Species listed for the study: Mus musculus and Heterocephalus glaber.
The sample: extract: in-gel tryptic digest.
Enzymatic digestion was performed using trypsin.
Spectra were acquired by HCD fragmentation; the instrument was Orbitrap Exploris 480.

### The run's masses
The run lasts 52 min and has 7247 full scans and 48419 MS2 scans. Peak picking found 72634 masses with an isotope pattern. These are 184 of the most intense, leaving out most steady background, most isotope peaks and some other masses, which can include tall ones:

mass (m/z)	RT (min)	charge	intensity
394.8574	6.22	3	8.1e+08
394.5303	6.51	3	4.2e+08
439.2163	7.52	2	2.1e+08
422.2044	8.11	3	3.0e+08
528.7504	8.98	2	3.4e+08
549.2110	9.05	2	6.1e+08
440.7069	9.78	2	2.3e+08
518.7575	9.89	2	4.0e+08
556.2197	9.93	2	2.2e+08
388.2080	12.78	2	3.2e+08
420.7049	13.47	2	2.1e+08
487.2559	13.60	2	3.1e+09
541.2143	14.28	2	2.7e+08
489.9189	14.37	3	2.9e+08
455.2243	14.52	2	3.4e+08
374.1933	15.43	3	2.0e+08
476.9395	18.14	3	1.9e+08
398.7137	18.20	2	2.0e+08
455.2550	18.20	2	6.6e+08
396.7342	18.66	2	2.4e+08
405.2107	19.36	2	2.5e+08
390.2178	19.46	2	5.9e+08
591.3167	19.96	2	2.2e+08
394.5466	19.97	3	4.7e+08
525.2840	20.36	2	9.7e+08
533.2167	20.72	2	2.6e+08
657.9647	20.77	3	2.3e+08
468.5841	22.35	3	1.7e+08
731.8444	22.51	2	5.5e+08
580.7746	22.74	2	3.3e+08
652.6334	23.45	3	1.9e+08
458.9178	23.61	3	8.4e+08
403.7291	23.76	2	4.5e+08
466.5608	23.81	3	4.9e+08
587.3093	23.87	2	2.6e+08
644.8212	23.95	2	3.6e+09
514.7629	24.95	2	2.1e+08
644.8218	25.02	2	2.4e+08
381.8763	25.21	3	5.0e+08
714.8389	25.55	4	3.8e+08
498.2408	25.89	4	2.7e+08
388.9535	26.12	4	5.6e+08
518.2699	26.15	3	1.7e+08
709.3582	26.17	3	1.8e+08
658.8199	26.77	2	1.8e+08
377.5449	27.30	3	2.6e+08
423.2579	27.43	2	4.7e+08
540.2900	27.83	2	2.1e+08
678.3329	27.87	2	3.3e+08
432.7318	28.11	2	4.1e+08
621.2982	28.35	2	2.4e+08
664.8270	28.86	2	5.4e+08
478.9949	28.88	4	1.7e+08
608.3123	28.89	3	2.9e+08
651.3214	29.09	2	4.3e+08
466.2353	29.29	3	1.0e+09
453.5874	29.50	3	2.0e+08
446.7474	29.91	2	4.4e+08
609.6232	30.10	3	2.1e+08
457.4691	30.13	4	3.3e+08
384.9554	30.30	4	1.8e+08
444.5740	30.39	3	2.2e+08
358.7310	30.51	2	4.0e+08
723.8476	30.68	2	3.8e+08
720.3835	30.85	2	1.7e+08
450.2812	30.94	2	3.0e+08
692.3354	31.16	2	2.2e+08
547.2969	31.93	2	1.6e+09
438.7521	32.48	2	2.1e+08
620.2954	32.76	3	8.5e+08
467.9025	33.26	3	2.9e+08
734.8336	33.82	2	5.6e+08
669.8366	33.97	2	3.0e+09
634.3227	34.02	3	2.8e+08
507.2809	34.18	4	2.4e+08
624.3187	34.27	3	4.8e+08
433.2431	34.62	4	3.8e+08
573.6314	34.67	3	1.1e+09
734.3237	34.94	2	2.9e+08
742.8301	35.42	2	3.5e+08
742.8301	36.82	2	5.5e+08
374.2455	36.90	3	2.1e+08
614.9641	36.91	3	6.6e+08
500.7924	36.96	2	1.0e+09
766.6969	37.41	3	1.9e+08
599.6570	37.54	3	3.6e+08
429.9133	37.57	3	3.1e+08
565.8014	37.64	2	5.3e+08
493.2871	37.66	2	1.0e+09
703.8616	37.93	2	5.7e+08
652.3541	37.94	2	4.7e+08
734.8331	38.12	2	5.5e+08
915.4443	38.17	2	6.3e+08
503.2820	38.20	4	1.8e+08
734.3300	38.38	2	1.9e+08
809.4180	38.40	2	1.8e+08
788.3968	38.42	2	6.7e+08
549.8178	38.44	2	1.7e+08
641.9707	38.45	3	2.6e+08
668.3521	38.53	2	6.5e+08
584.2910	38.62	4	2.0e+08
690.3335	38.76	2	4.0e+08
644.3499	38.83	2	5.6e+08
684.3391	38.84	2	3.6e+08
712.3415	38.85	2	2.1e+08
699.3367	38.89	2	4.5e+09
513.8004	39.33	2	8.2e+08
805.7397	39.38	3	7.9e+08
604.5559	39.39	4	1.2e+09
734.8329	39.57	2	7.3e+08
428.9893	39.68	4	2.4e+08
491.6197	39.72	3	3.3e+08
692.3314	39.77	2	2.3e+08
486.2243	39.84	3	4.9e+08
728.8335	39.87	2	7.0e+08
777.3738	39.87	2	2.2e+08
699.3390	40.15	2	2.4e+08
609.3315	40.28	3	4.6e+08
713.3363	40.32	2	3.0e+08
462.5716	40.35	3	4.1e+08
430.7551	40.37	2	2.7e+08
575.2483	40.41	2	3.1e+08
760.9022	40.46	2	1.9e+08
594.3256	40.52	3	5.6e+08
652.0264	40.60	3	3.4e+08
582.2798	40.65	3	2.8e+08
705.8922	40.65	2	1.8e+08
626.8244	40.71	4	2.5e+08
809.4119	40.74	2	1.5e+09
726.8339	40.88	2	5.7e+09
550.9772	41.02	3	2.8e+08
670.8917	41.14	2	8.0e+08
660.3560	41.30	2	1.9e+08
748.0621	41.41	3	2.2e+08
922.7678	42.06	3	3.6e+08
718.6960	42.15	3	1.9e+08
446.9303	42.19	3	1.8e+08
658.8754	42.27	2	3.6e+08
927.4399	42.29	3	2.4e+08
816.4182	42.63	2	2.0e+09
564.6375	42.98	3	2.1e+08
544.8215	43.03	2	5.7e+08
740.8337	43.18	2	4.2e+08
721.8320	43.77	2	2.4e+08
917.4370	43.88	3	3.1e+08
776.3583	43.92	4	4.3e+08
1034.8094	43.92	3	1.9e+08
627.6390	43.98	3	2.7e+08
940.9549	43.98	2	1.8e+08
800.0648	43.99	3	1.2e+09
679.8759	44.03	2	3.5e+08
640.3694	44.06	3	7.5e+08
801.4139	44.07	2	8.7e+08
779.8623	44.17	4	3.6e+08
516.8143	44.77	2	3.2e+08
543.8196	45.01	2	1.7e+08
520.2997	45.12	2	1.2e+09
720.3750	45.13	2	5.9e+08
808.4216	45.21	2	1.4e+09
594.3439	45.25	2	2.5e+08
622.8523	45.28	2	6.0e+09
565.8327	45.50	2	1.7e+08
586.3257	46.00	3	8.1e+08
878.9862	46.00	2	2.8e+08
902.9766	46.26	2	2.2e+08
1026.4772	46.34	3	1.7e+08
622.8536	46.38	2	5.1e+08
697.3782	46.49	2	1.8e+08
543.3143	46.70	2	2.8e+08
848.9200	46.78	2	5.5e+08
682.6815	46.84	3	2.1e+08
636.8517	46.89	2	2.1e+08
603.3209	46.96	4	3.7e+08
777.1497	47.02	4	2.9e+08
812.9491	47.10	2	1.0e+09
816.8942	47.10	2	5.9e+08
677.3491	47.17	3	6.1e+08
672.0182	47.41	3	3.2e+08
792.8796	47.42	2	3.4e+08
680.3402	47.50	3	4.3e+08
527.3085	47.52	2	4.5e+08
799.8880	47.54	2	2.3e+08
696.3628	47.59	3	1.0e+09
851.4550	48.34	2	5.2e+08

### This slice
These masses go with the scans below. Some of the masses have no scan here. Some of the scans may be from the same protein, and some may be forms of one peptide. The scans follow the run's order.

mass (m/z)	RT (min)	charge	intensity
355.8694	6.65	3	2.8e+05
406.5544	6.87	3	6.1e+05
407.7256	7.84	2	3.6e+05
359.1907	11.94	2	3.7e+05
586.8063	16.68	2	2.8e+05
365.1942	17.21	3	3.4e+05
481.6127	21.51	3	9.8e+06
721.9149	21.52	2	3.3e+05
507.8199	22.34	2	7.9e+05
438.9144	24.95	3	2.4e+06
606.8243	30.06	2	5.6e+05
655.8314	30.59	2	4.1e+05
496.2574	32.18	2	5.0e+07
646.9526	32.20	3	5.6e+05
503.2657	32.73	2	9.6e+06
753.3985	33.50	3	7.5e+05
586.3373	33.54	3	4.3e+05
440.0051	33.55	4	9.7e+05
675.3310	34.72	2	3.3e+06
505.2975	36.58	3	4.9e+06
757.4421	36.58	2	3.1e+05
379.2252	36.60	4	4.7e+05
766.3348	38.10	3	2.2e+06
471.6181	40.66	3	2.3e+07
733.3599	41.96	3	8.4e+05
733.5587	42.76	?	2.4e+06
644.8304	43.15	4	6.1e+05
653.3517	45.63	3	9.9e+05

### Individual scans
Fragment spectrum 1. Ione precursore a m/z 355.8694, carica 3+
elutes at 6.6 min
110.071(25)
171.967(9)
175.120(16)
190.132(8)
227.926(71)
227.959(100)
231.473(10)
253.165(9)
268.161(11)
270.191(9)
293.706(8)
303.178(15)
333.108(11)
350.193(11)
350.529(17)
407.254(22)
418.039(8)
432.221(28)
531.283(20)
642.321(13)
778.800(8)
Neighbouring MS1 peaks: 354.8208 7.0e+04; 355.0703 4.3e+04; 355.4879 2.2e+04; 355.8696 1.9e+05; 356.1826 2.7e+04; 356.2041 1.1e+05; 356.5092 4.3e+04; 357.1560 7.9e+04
Top candidate: LRHQVEQR (confidence 98%)
Source protein: KICSTOR complex protein kaptin (Kptn, Q8VCX6, Mus musculus)
Explained peaks: 110.071 Imm-H, 175.120 y1, 253.165 b2-NH3, 268.161 b4++, 270.191 b2, 303.178 y2, 350.193 p-NH3+++, 407.254 b3, 432.221 y3, 531.283 y4, 642.321 y5-NH3

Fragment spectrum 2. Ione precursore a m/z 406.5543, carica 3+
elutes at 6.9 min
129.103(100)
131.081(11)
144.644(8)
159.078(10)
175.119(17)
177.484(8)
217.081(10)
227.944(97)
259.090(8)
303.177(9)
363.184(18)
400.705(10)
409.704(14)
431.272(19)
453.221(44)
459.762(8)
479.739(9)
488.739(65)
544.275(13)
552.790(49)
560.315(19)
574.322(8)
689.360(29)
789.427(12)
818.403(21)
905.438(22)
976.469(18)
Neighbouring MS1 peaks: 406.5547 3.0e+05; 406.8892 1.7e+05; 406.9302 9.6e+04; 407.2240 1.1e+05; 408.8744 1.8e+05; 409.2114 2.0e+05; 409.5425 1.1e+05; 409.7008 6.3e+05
Top candidate: LKASEEEKQR (confidence 99%)
Source protein: Coiled-coil domain-containing protein 91 (Ccdc91, Q9D8L5, Mus musculus)
Explained peaks: 131.081 int AS-CO, 159.078 int AS, 175.119 y1, 217.081 int SE, 303.177 y2, 409.704 y6++, 431.272 y3, 453.221 y7++, 479.739 y8-H2O++, 488.739 y8++, 544.275 y9-NH3++, 552.790 y9++, 560.315 y4, 689.360 y5, 818.403 y6, 905.438 y7, 976.469 y8

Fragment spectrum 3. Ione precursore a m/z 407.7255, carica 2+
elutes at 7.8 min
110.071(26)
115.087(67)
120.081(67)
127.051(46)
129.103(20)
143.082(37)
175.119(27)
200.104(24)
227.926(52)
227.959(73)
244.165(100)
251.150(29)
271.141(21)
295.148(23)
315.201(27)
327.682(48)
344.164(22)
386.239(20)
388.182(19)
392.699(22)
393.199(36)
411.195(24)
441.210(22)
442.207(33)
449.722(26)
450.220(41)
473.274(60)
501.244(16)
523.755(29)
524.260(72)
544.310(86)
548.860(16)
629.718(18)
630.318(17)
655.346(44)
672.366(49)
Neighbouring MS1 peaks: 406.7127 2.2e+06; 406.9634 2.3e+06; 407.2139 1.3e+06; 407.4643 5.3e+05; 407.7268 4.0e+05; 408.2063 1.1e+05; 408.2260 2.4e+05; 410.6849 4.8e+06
Top candidate: not identified

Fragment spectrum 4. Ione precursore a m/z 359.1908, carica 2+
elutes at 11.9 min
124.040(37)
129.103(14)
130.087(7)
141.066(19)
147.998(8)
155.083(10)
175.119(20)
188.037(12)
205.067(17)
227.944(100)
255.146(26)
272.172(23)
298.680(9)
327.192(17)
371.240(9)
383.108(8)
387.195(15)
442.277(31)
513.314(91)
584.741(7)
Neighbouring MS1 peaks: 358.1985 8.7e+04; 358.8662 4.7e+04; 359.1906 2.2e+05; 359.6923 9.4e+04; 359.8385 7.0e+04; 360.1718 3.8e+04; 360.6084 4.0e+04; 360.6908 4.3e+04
Top candidate: GM[Oxidation]AAVPR (confidence 99%)
Source protein: Glutamate decarboxylase 2 (Gad2, P48320, Mus musculus)
Explained peaks: 141.066 b2-CH4SO, 175.119 y1, 205.067 b2, 255.146 y2-NH3, 272.172 y2, 327.192 p-CH4SO++, 371.240 y3, 442.277 y4, 513.314 y5

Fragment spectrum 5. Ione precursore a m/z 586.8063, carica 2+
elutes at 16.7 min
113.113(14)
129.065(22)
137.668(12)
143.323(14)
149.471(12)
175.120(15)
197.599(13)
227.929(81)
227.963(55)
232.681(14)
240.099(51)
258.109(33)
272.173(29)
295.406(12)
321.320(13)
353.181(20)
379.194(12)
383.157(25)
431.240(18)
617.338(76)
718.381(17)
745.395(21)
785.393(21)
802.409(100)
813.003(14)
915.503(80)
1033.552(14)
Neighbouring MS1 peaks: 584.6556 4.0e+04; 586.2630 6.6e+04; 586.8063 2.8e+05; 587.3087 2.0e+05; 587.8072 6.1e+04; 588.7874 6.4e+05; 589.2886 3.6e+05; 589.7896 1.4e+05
Top candidate: EQLGQSVQQR (confidence 99%)
Source protein: Cytosolic carboxypeptidase 6 (Agbl4, Q09LZ8, Mus musculus)
Explained peaks: 175.120 y1, 240.099 b2-H2O, 258.109 b2, 353.181 b3-H2O, 431.240 y3, 617.338 y5, 745.395 y6, 785.393 y7-NH3, 802.409 y7, 915.503 y8

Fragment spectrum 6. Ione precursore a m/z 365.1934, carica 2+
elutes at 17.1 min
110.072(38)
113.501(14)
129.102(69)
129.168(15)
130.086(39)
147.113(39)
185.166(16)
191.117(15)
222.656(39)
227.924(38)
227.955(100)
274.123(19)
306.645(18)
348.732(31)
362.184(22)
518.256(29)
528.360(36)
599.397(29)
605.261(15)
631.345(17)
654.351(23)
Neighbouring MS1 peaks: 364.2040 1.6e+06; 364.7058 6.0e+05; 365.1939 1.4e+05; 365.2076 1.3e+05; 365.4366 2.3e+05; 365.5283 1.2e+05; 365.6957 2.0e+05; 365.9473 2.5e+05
Top candidate: not identified

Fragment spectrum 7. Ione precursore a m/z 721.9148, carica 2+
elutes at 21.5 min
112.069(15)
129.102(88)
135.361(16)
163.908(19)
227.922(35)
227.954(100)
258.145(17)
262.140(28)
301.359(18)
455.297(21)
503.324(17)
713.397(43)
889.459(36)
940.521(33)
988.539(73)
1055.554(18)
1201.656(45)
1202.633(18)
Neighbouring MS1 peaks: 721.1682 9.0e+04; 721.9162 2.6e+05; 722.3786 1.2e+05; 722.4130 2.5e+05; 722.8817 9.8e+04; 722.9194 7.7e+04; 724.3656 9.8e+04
Top candidate: KLNVVEQEKIDK (confidence 90%)
Source protein: phosphopyruvate hydratase (Eno1, G5C546, Heterocephalus glaber)
Explained peaks: 129.102 y1-H2O, 258.145 int EK, 262.140 y2, 455.297 b4, 503.324 y4, 713.397 p-NH3++, 889.459 y7, 940.521 b8, 988.539 y8, 1201.656 y10

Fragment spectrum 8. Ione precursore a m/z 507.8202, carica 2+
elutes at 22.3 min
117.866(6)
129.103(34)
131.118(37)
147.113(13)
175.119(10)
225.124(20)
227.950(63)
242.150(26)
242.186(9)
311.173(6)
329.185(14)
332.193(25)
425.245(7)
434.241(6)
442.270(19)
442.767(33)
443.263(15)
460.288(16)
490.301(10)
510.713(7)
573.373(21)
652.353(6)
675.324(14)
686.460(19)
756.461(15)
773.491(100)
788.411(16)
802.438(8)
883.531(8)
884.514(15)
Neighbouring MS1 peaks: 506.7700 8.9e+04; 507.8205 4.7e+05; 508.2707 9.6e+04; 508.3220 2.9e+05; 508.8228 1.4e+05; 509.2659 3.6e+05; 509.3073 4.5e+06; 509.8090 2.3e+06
Top candidate: LQSLLKGQK (confidence 99%)
Source protein: Aldehyde dehydrogenase family 3 member A2 (Aldh3a2, P47740, Mus musculus)
Explained peaks: 129.103 y1-H2O, 147.113 y1, 225.124 b2-NH3, 242.150 b2, 242.186 int LK, 311.173 b3-H2O, 329.185 b3, 332.193 y3, 425.245 b4-NH3, 442.270 b4, 442.767 y8-NH3++, 443.263 y4-NH3, 460.288 y4, 573.373 y5, 686.460 y6, 756.461 y7-NH3, 773.491 y7, 883.531 y8-H2O, 884.514 y8-NH3

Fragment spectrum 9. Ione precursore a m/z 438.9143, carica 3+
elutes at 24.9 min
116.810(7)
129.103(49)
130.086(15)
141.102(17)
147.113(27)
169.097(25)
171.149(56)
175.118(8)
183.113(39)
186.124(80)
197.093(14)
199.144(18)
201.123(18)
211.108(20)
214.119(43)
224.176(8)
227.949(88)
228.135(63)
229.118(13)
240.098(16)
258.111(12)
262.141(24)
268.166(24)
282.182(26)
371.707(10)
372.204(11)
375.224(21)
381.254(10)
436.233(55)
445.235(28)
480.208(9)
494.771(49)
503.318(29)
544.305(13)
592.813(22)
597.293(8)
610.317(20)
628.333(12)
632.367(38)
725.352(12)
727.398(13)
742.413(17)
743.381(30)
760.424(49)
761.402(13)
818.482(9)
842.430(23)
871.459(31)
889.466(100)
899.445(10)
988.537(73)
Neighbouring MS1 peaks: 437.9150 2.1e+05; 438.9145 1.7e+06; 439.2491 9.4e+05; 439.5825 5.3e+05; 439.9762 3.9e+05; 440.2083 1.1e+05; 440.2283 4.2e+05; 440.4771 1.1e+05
Relative to scan 7, the neutral mass is about 128.09 Da lighter. Shared peaks include scan 7's y2, y4, y7 and y8.
Top candidate: LNVVEQEKIDK (confidence 99%)
Source protein: phosphopyruvate hydratase (Eno1, G5C546, Heterocephalus glaber)
Explained peaks: 129.103 y1-H2O, 130.086 y1-NH3, 147.113 y1, 171.149 int VV-CO, 186.124 int NV-CO, 199.144 int VV, 201.123 int VE-CO, 211.108 b2-NH3, 214.119 int NV, 228.135 b2, 229.118 int VE, 240.098 int EQ-H2O, 258.111 int EQ, 262.141 y2, 371.707 y6-H2O++, 372.204 y6-NH3++, 375.224 y3, 436.233 y7-H2O++, 445.235 y7++, 494.771 y8++, 503.318 y4, 544.305 y9++, 592.813 y10-NH3++, 632.367 y5, 742.413 y6-H2O, 760.424 y6, 871.459 y7-H2O, 889.466 y7, 988.537 y8

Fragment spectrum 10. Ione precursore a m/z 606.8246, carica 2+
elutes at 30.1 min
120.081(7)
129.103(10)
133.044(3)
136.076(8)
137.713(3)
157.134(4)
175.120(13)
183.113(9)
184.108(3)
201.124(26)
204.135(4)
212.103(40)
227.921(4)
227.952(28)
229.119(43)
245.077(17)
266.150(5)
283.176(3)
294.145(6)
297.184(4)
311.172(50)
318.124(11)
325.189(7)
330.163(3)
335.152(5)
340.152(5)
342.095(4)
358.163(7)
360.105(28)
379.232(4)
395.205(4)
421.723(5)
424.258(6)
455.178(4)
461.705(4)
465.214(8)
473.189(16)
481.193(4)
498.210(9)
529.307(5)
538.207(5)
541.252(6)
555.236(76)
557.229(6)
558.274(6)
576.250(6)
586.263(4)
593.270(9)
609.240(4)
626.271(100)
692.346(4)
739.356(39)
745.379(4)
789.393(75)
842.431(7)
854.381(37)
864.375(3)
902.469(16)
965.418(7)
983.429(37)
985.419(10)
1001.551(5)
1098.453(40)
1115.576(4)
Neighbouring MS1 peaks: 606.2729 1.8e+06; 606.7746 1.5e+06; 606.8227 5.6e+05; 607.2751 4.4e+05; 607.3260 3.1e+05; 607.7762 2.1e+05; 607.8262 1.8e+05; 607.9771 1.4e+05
Top candidate: unidentified
Several fragments fit a peptide of similar m/z: LDEDLAGYC[Carbamidomethyl]R, 2+, precursor 606.27. Ions: 175.120 y1, 229.119 b2, 335.152 y2, 358.163 b3, 473.189 b4, 498.210 y3, 555.236 y4, 626.271 y5, 739.356 y6, 854.381 y7, 983.429 y8, 1098.453 y9

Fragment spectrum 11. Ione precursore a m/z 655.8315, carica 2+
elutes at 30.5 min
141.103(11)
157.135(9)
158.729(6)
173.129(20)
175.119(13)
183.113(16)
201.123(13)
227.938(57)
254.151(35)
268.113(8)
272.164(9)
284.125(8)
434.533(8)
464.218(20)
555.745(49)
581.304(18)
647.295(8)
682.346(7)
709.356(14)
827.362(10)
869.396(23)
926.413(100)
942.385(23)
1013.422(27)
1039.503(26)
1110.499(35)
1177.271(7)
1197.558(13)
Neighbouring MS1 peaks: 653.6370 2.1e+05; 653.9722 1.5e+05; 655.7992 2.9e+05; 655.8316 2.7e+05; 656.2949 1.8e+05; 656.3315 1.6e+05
Top candidate: LSALGC[Carbamidomethyl]QSGYVR (confidence 99%)
Source protein: KICSTOR complex protein kaptin (Kptn, Q8VCX6, Mus musculus)
Explained peaks: 173.129 a2, 175.119 y1, 183.113 b2-H2O, 201.123 b2, 254.151 b3-H2O, 272.164 b3, 581.304 y5, 709.356 y6, 869.396 y7, 926.413 y8, 1039.503 y9, 1197.558 y11

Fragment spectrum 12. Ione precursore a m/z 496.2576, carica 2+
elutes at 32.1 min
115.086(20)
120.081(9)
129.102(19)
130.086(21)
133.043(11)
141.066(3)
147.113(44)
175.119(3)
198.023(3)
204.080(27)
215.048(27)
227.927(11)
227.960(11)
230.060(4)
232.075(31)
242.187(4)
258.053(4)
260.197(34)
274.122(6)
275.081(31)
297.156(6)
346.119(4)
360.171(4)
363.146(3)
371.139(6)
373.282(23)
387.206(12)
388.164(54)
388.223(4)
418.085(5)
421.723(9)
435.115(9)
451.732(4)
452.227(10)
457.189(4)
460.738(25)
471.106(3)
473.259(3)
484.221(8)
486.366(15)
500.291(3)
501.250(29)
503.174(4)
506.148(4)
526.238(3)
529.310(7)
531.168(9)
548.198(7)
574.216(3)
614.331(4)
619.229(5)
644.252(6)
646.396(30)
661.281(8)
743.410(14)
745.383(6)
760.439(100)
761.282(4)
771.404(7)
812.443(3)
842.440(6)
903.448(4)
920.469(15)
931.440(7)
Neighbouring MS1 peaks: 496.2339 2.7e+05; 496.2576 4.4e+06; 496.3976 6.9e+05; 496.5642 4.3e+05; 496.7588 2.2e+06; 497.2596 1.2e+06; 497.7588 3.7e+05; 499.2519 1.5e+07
Top candidate: AC[Carbamidomethyl]NC[Carbamidomethyl]LLLK (confidence 99%)
Source protein: phosphopyruvate hydratase (Eno1, G5C546, Heterocephalus glaber) (or a close relative)
Explained peaks: 129.102 y1-H2O, 130.086 y1-NH3, 133.043 Imm-C(cam), 147.113 y1, 204.080 a2, 232.075 b2, 242.187 y2-H2O, 260.197 y2, 274.122 int C[Carbamidomethyl]L, 275.081 int C[Carbamidomethyl]N, 346.119 b3, 373.282 y3, 387.206 int C[Carbamidomethyl]LL, 388.164 int NC[Carbamidomethyl]L, 435.115 int C[Carbamidomethyl]NC[Carbamidomethyl], 452.227 y7-NH3++, 460.738 y7++, 486.366 y4, 500.291 int C[Carbamidomethyl]LLL, 501.250 int NC[Carbamidomethyl]LL, 506.148 b4, 548.198 int C[Carbamidomethyl]NC[Carbamidomethyl]L, 619.229 b5, 646.396 y5, 743.410 y6-NH3, 760.439 y6, 903.448 y7-NH3, 920.469 y7

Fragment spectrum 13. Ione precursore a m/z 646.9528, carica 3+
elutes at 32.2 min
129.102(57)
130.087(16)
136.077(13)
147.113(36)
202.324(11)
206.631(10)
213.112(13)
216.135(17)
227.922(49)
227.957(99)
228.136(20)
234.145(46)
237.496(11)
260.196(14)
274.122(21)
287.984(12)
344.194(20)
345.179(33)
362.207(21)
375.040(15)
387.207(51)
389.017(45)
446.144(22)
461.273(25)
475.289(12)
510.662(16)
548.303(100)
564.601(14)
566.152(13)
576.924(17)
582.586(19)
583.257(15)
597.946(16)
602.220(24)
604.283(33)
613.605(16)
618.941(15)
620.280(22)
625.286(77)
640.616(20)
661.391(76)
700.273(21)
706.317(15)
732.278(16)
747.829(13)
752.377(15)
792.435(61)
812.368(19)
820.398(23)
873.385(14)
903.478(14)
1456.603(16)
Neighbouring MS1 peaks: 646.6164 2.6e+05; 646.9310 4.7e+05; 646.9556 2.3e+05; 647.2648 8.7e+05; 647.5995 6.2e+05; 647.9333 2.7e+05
Top candidate: no reliable match

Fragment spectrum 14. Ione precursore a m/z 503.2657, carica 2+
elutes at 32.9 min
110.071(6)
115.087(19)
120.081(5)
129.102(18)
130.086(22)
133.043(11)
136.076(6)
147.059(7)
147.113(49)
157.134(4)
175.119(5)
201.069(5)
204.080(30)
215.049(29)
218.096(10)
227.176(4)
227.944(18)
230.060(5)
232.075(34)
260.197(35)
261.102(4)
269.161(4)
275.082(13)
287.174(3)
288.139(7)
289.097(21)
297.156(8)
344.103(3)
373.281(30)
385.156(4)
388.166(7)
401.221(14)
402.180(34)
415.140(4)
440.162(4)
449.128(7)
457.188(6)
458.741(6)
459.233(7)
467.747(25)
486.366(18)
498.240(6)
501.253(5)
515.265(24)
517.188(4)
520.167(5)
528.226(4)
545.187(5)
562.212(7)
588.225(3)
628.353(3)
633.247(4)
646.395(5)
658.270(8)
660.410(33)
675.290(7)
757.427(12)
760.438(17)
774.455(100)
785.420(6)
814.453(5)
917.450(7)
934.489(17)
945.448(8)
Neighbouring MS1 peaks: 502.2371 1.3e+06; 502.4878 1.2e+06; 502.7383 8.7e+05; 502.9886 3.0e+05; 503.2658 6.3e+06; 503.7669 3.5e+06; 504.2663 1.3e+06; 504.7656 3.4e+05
Relative to scan 12, the neutral mass is about 14.02 Da heavier. Shared peaks include scan 12's b2, y1, y2, y3 and y4. Moved by the same mass: scan 12's b4 to 520.167, b5 to 633.247, y5 to 660.410, y6 to 774.455, y7 to 934.489.
Top candidate: AC[Carbamidomethyl]NC[Propionamide]LLLK (confidence 90%)
Source protein: phosphopyruvate hydratase (Eno1, G5C546, Heterocephalus glaber) (or a close relative)
Explained peaks: 129.102 y1-H2O, 130.086 y1-NH3, 133.043 Imm-C(cam), 147.113 y1, 204.080 a2, 227.176 int LL, 232.075 b2, 260.197 y2, 261.102 int NC[Propionamide]-CO, 275.082 int C[Carbamidomethyl]N, 288.139 int C[Propionamide]L, 289.097 int NC[Propionamide], 373.281 y3, 401.221 int C[Propionamide]LL, 402.180 int NC[Propionamide]L, 449.128 int C[Carbamidomethyl]NC[Propionamide], 459.233 y7-NH3++, 467.747 y7++, 486.366 y4, 515.265 int NC[Propionamide]LL, 520.167 b4, 562.212 int C[Carbamidomethyl]NC[Propionamide]L, 633.247 b5, 660.410 y5, 757.427 y6-NH3, 774.455 y6, 934.489 y7

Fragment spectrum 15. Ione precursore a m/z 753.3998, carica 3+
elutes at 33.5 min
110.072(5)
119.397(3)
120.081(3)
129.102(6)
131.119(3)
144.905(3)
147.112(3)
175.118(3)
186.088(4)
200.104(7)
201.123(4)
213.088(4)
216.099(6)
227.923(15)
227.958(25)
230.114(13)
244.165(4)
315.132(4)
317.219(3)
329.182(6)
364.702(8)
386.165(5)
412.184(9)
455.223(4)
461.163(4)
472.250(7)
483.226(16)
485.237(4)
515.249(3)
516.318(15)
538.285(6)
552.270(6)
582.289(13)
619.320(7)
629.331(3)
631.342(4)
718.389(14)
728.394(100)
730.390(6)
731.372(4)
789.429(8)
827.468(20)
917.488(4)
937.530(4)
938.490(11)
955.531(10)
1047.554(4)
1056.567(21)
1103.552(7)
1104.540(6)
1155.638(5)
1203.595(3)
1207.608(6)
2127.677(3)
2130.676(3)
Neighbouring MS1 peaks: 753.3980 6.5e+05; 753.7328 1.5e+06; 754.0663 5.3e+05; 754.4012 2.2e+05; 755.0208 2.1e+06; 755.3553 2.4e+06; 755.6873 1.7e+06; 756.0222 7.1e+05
Top candidate: SQKQFVAQGEVTQVPDAQAVK (confidence 99%)
Source protein: Leucine-rich repeat LGI family member 3 (Lgi3, Q8K406, Mus musculus)
Explained peaks: 120.081 Imm-F, 129.102 y1-H2O, 147.112 y1, 186.088 int QG, 200.104 int AQ, 201.123 int VT, 213.088 int PD, 216.099 b2, 230.114 int TQ, 315.132 int QGE, 317.219 y3, 329.182 int VTQ, 364.702 y7++, 386.165 int AQGE, 412.184 int PDAQ, 455.223 b4-NH3, 472.250 b4, 516.318 y5, 552.270 b10++, 582.289 int PDAQAV, 619.320 b5, 631.342 y6, 718.389 b6, 728.394 y7, 789.429 b7, 827.468 y8, 917.488 b8, 938.490 y9-NH3, 955.531 y9, 1047.554 b20-H2O++, 1056.567 y10, 1103.552 b10, 1155.638 y11

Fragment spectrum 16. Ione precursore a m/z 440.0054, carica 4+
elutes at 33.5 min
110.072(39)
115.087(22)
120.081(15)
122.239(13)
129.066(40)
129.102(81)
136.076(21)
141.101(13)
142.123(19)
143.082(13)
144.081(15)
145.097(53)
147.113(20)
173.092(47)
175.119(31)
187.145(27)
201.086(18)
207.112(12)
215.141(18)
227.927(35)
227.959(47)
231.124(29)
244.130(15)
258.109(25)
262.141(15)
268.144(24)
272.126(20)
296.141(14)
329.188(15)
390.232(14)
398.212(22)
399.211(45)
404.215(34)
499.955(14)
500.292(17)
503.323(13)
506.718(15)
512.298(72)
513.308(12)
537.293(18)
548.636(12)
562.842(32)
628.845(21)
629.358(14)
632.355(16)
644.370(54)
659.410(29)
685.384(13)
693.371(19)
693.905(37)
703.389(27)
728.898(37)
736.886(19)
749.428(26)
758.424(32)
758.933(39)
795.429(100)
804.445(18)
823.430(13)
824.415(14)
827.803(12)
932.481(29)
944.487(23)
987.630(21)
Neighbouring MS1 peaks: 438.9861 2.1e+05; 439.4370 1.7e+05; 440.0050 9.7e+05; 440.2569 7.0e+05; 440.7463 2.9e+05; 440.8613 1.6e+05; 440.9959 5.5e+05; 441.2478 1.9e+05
Top candidate: IGAEVYHSLKGVIKDK (confidence 99%)
Source protein: phosphopyruvate hydratase (Eno1, G5C546, Heterocephalus glaber)
Explained peaks: 110.072 Imm-H, 129.102 y1-H2O, 136.076 Imm-Y, 147.113 y1, 244.130 y2-H2O, 258.109 int GAE, 262.141 y2, 390.232 y3, 503.323 y4, 548.636 y15+++, 562.842 y10++, 644.370 y11++, 659.410 y6, 685.384 y12-NH3++, 693.905 y12++, 749.428 y13-H2O++, 758.424 y13++, 987.630 y9

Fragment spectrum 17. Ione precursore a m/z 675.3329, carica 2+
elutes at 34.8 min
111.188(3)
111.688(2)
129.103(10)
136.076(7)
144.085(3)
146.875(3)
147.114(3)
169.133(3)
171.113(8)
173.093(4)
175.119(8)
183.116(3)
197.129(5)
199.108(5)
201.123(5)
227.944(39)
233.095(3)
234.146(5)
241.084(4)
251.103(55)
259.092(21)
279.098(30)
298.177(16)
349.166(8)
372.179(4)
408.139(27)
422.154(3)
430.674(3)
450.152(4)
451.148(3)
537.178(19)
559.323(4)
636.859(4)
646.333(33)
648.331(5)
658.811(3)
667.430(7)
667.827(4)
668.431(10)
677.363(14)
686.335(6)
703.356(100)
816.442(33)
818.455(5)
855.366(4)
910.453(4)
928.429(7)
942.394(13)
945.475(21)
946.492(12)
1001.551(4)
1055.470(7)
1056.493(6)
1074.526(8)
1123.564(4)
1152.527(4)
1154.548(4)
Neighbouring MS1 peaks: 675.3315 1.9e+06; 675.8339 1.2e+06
Top candidate: none found

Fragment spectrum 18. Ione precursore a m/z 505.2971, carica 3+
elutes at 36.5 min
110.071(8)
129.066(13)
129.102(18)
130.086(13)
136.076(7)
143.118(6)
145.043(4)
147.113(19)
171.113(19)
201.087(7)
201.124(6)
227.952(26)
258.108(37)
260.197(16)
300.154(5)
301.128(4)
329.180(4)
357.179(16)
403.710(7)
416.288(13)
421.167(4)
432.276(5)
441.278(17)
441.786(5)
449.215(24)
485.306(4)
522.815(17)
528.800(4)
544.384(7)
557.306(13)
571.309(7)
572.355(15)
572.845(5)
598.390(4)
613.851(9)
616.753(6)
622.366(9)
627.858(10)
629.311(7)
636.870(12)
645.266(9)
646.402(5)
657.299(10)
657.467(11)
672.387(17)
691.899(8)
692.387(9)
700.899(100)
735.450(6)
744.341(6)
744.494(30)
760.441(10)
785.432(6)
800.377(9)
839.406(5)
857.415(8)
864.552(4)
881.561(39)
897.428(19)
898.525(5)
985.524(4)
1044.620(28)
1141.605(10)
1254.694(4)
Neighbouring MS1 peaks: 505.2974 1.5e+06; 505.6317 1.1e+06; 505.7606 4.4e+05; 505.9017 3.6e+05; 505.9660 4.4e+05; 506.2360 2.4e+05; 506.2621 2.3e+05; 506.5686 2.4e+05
Against scan 16, the neutral mass is about 243.12 Da lighter. Shared peaks include that scan's y1. Shifted by that mass, divided by the ion's charge: that scan's y4 to 260.197 (y2 here), y6 to 416.288 (y4 here), y9 to 744.494 (y7 here), y10++ to 441.278 (y8++ here), y11++ to 522.815 (y9++ here).
Top candidate: IGAEVYHSLKGVIK (confidence 99%)
Source protein: phosphopyruvate hydratase (Eno1, G5C546, Heterocephalus glaber)
Explained peaks: 110.071 Imm-H, 129.066 int GA, 129.102 y1-H2O, 130.086 y1-NH3, 136.076 Imm-Y, 143.118 a2, 147.113 y1, 171.113 b2, 201.087 int AE, 201.124 int SL, 258.108 int GAE, 260.197 y2, 300.154 int AEV, 301.128 int YH, 357.179 int GAEV, 416.288 y4, 432.276 y8-H2O++, 441.278 y8++, 522.815 y9++, 544.384 y5, 572.355 y10++, 636.870 y11++, 657.467 y6, 672.387 y12++, 691.899 y13-H2O++, 692.387 y13-NH3++, 700.899 y13++, 744.494 y7, 839.406 b8-H2O, 857.415 b8, 881.561 y8, 1044.620 y9, 1254.694 b12

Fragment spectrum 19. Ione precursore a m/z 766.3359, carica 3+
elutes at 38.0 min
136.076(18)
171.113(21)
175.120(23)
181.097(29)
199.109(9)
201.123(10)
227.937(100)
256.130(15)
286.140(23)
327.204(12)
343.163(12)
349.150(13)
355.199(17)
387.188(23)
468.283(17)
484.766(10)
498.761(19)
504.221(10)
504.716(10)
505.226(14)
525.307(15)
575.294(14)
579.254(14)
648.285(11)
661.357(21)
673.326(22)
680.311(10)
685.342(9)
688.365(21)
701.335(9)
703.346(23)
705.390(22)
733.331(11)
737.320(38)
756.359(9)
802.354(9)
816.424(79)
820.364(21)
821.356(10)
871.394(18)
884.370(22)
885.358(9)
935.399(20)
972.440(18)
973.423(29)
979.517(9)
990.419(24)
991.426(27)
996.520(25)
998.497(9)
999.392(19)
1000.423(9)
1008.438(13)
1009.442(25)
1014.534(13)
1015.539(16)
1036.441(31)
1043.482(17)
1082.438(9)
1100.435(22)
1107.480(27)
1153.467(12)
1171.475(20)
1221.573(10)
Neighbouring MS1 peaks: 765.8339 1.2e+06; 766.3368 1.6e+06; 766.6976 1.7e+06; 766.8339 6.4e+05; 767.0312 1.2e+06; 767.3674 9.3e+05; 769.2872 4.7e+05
Top candidate: unidentified
Several fragments fit a peptide of similar m/z: IPSAVGYQPTLATDM[Oxidation]GTM[Oxidation]QER, 3+, precursor 766.70. Ions: 175.120 y1, 468.283 b5, 525.307 b6, 579.254 y4, 688.365 b7, 737.320 y6, 816.424 b8, 999.392 y8, 1100.435 y9, 1171.475 y10

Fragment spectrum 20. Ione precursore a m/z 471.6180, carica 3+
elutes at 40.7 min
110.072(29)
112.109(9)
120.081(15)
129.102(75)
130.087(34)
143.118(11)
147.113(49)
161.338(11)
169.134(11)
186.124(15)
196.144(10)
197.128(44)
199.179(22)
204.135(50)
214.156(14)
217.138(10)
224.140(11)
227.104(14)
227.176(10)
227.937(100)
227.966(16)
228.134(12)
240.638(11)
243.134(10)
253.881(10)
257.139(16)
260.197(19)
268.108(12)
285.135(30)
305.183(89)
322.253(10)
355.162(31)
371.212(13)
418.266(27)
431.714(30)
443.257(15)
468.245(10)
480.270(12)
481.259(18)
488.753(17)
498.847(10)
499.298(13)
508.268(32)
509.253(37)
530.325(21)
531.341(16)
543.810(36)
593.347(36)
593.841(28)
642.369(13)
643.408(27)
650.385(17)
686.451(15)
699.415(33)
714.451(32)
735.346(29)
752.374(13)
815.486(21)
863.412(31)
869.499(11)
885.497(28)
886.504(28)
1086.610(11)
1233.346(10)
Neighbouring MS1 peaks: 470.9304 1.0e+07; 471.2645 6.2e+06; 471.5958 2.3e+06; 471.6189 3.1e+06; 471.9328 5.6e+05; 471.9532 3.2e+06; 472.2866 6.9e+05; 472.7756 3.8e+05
Top candidate: unassigned

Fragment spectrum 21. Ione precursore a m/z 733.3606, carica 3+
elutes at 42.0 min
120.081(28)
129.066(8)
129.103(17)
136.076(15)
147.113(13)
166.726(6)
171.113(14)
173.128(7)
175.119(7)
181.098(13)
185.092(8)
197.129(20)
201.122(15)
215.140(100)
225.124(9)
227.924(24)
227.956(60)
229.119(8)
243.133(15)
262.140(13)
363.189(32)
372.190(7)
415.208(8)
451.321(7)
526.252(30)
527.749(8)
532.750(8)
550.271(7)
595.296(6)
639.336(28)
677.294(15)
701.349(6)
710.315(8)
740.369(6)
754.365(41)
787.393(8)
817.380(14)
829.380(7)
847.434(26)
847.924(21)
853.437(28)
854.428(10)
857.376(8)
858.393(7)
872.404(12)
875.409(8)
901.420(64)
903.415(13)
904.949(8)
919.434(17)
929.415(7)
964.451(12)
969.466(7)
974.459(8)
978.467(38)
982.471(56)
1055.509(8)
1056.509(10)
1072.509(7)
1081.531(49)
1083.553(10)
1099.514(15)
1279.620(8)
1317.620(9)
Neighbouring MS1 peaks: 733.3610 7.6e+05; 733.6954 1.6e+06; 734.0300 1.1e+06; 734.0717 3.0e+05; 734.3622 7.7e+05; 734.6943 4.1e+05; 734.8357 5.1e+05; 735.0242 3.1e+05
Top candidate: EIFDSRGNPTVEVDLYTDK (confidence 99%)
Source protein: phosphopyruvate hydratase (Eno1, G5C546, Heterocephalus glaber)
Explained peaks: 120.081 Imm-F, 129.103 y1-H2O, 136.076 Imm-Y, 147.113 y1, 173.128 int TV-CO, 201.122 int TV, 215.140 a2, 225.124 b2-H2O, 229.119 int VE, 243.133 b2, 262.140 y2, 363.189 y3, 372.190 b3-H2O, 415.208 int SRGN, 526.252 y4, 550.271 b10-H2O++, 639.336 y5, 754.365 y6, 847.434 y15++, 853.437 y7, 901.420 b8-H2O, 904.949 y16++, 919.434 b8, 964.451 y8-H2O, 969.466 y17-H2O++, 978.467 y17++, 982.471 y8, 1081.531 y9, 1099.514 b10-H2O, 1279.620 y11

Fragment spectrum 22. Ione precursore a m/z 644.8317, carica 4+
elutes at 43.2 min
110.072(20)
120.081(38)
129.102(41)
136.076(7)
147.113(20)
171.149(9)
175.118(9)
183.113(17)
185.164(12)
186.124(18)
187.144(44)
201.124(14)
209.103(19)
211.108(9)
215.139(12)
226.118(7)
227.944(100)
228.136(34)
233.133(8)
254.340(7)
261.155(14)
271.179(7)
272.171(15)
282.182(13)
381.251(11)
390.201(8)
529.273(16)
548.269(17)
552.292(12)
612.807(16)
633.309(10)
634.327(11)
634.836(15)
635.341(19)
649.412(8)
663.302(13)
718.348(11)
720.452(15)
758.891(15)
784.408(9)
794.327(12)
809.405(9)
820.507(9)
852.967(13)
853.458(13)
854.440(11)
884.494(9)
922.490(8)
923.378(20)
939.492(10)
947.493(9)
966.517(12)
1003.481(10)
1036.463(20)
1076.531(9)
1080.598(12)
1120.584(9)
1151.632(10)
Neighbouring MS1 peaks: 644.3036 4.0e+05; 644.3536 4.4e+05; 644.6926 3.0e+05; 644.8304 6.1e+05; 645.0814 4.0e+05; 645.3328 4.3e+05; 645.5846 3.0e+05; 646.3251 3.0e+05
Top candidate: LNVVEQEKIDKLMIEMDGTENK (confidence 90%)
Source protein: phosphopyruvate hydratase (Eno1, G5C546, Heterocephalus glaber)
Explained peaks: 129.102 y1-H2O, 147.113 y1, 211.108 b2-NH3, 228.136 b2, 261.155 y2, 390.201 y3, 548.269 y5, 663.302 y6, 794.327 y7, 922.490 b8-H2O, 923.378 y8, 1036.463 y9

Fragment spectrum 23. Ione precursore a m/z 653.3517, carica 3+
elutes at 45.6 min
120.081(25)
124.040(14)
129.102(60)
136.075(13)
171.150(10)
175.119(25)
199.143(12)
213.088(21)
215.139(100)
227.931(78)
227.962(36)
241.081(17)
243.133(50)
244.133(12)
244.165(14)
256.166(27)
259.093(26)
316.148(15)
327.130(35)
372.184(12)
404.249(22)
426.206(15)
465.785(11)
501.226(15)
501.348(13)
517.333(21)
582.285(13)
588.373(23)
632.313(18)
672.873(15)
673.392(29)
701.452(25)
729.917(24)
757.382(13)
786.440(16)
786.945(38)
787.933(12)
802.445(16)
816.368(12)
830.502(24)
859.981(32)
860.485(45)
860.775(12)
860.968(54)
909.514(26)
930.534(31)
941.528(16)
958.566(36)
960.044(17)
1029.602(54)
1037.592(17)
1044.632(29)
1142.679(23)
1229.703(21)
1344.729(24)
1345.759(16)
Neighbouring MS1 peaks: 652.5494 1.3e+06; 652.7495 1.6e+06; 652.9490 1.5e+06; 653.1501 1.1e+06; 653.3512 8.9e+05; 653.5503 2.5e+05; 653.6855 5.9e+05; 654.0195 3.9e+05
Top candidate: LEEEIDSLAQELALKEK (confidence 99%)
Source protein: Neural proliferation differentiation and control protein 1 (Npdc1, Q64322, Mus musculus)
Explained peaks: 129.102 y1-H2O, 215.139 a2, 243.133 b2, 372.184 b3, 404.249 y3, 501.226 b4, 517.333 y4, 588.373 y5, 672.873 y12++, 701.452 y6, 816.368 b7, 830.502 y7, 941.528 y8-NH3, 958.566 y8, 1029.602 y9, 1142.679 y10, 1229.703 y11, 1344.729 y12

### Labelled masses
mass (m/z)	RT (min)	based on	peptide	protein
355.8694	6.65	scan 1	LRHQVEQR	Kptn
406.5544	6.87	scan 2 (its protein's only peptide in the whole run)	LKASEEEKQR	Ccdc91 (rests on one peptide)
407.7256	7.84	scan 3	no label	-
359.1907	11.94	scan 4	GM[Oxidation]AAVPR	Gad2
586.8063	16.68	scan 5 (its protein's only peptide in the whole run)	EQLGQSVQQR	Agbl4 (rests on one peptide)
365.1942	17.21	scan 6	no label	-
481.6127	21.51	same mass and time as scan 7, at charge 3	KLNVVEQEKIDK	Eno1
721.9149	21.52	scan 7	KLNVVEQEKIDK	Eno1
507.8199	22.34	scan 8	LQSLLKGQK	Aldh3a2
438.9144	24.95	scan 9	LNVVEQEKIDK	Eno1
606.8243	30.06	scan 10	no label	-
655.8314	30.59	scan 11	LSALGC[Carbamidomethyl]QSGYVR	Kptn
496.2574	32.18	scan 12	AC[Carbamidomethyl]NC[Carbamidomethyl]LLLK	Eno1 (or a close relative)
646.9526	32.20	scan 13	no label	-
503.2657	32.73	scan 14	AC[Carbamidomethyl]NC[Propionamide]LLLK	Eno1 (or a close relative)
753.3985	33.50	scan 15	SQKQFVAQGEVTQVPDAQAVK	Lgi3
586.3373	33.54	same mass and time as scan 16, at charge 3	IGAEVYHSLKGVIKDK	Eno1
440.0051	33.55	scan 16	IGAEVYHSLKGVIKDK	Eno1
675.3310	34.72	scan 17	no label	-
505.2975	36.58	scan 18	IGAEVYHSLKGVIK	Eno1
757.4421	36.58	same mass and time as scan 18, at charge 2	IGAEVYHSLKGVIK	Eno1
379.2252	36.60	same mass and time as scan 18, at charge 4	IGAEVYHSLKGVIK	Eno1
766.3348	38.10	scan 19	no label	-
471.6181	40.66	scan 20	no label	-
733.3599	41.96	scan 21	EIFDSRGNPTVEVDLYTDK	Eno1
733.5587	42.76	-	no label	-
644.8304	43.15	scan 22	LNVVEQEKIDKLMIEMDGTENK	Eno1
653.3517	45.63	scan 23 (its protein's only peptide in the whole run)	LEEEIDSLAQELALKEK	Npdc1 (rests on one peptide)

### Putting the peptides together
- Scans 1 and 11: 2 peptides of KICSTOR complex protein kaptin (Kptn, Q8VCX6, Mus musculus). These scans cover residues 215-226 and 403-410 of its 430 residues.
- Scans 7, 9, 12, 14, 16, 18, 21 and 22: 7 peptides of phosphopyruvate hydratase (Eno1, G5C546, Heterocephalus glaber). These scans cover residues 10-28, 81-103, 184-199 and 336-343 of its 434 residues. 1 of the peptides could also come from a close relative.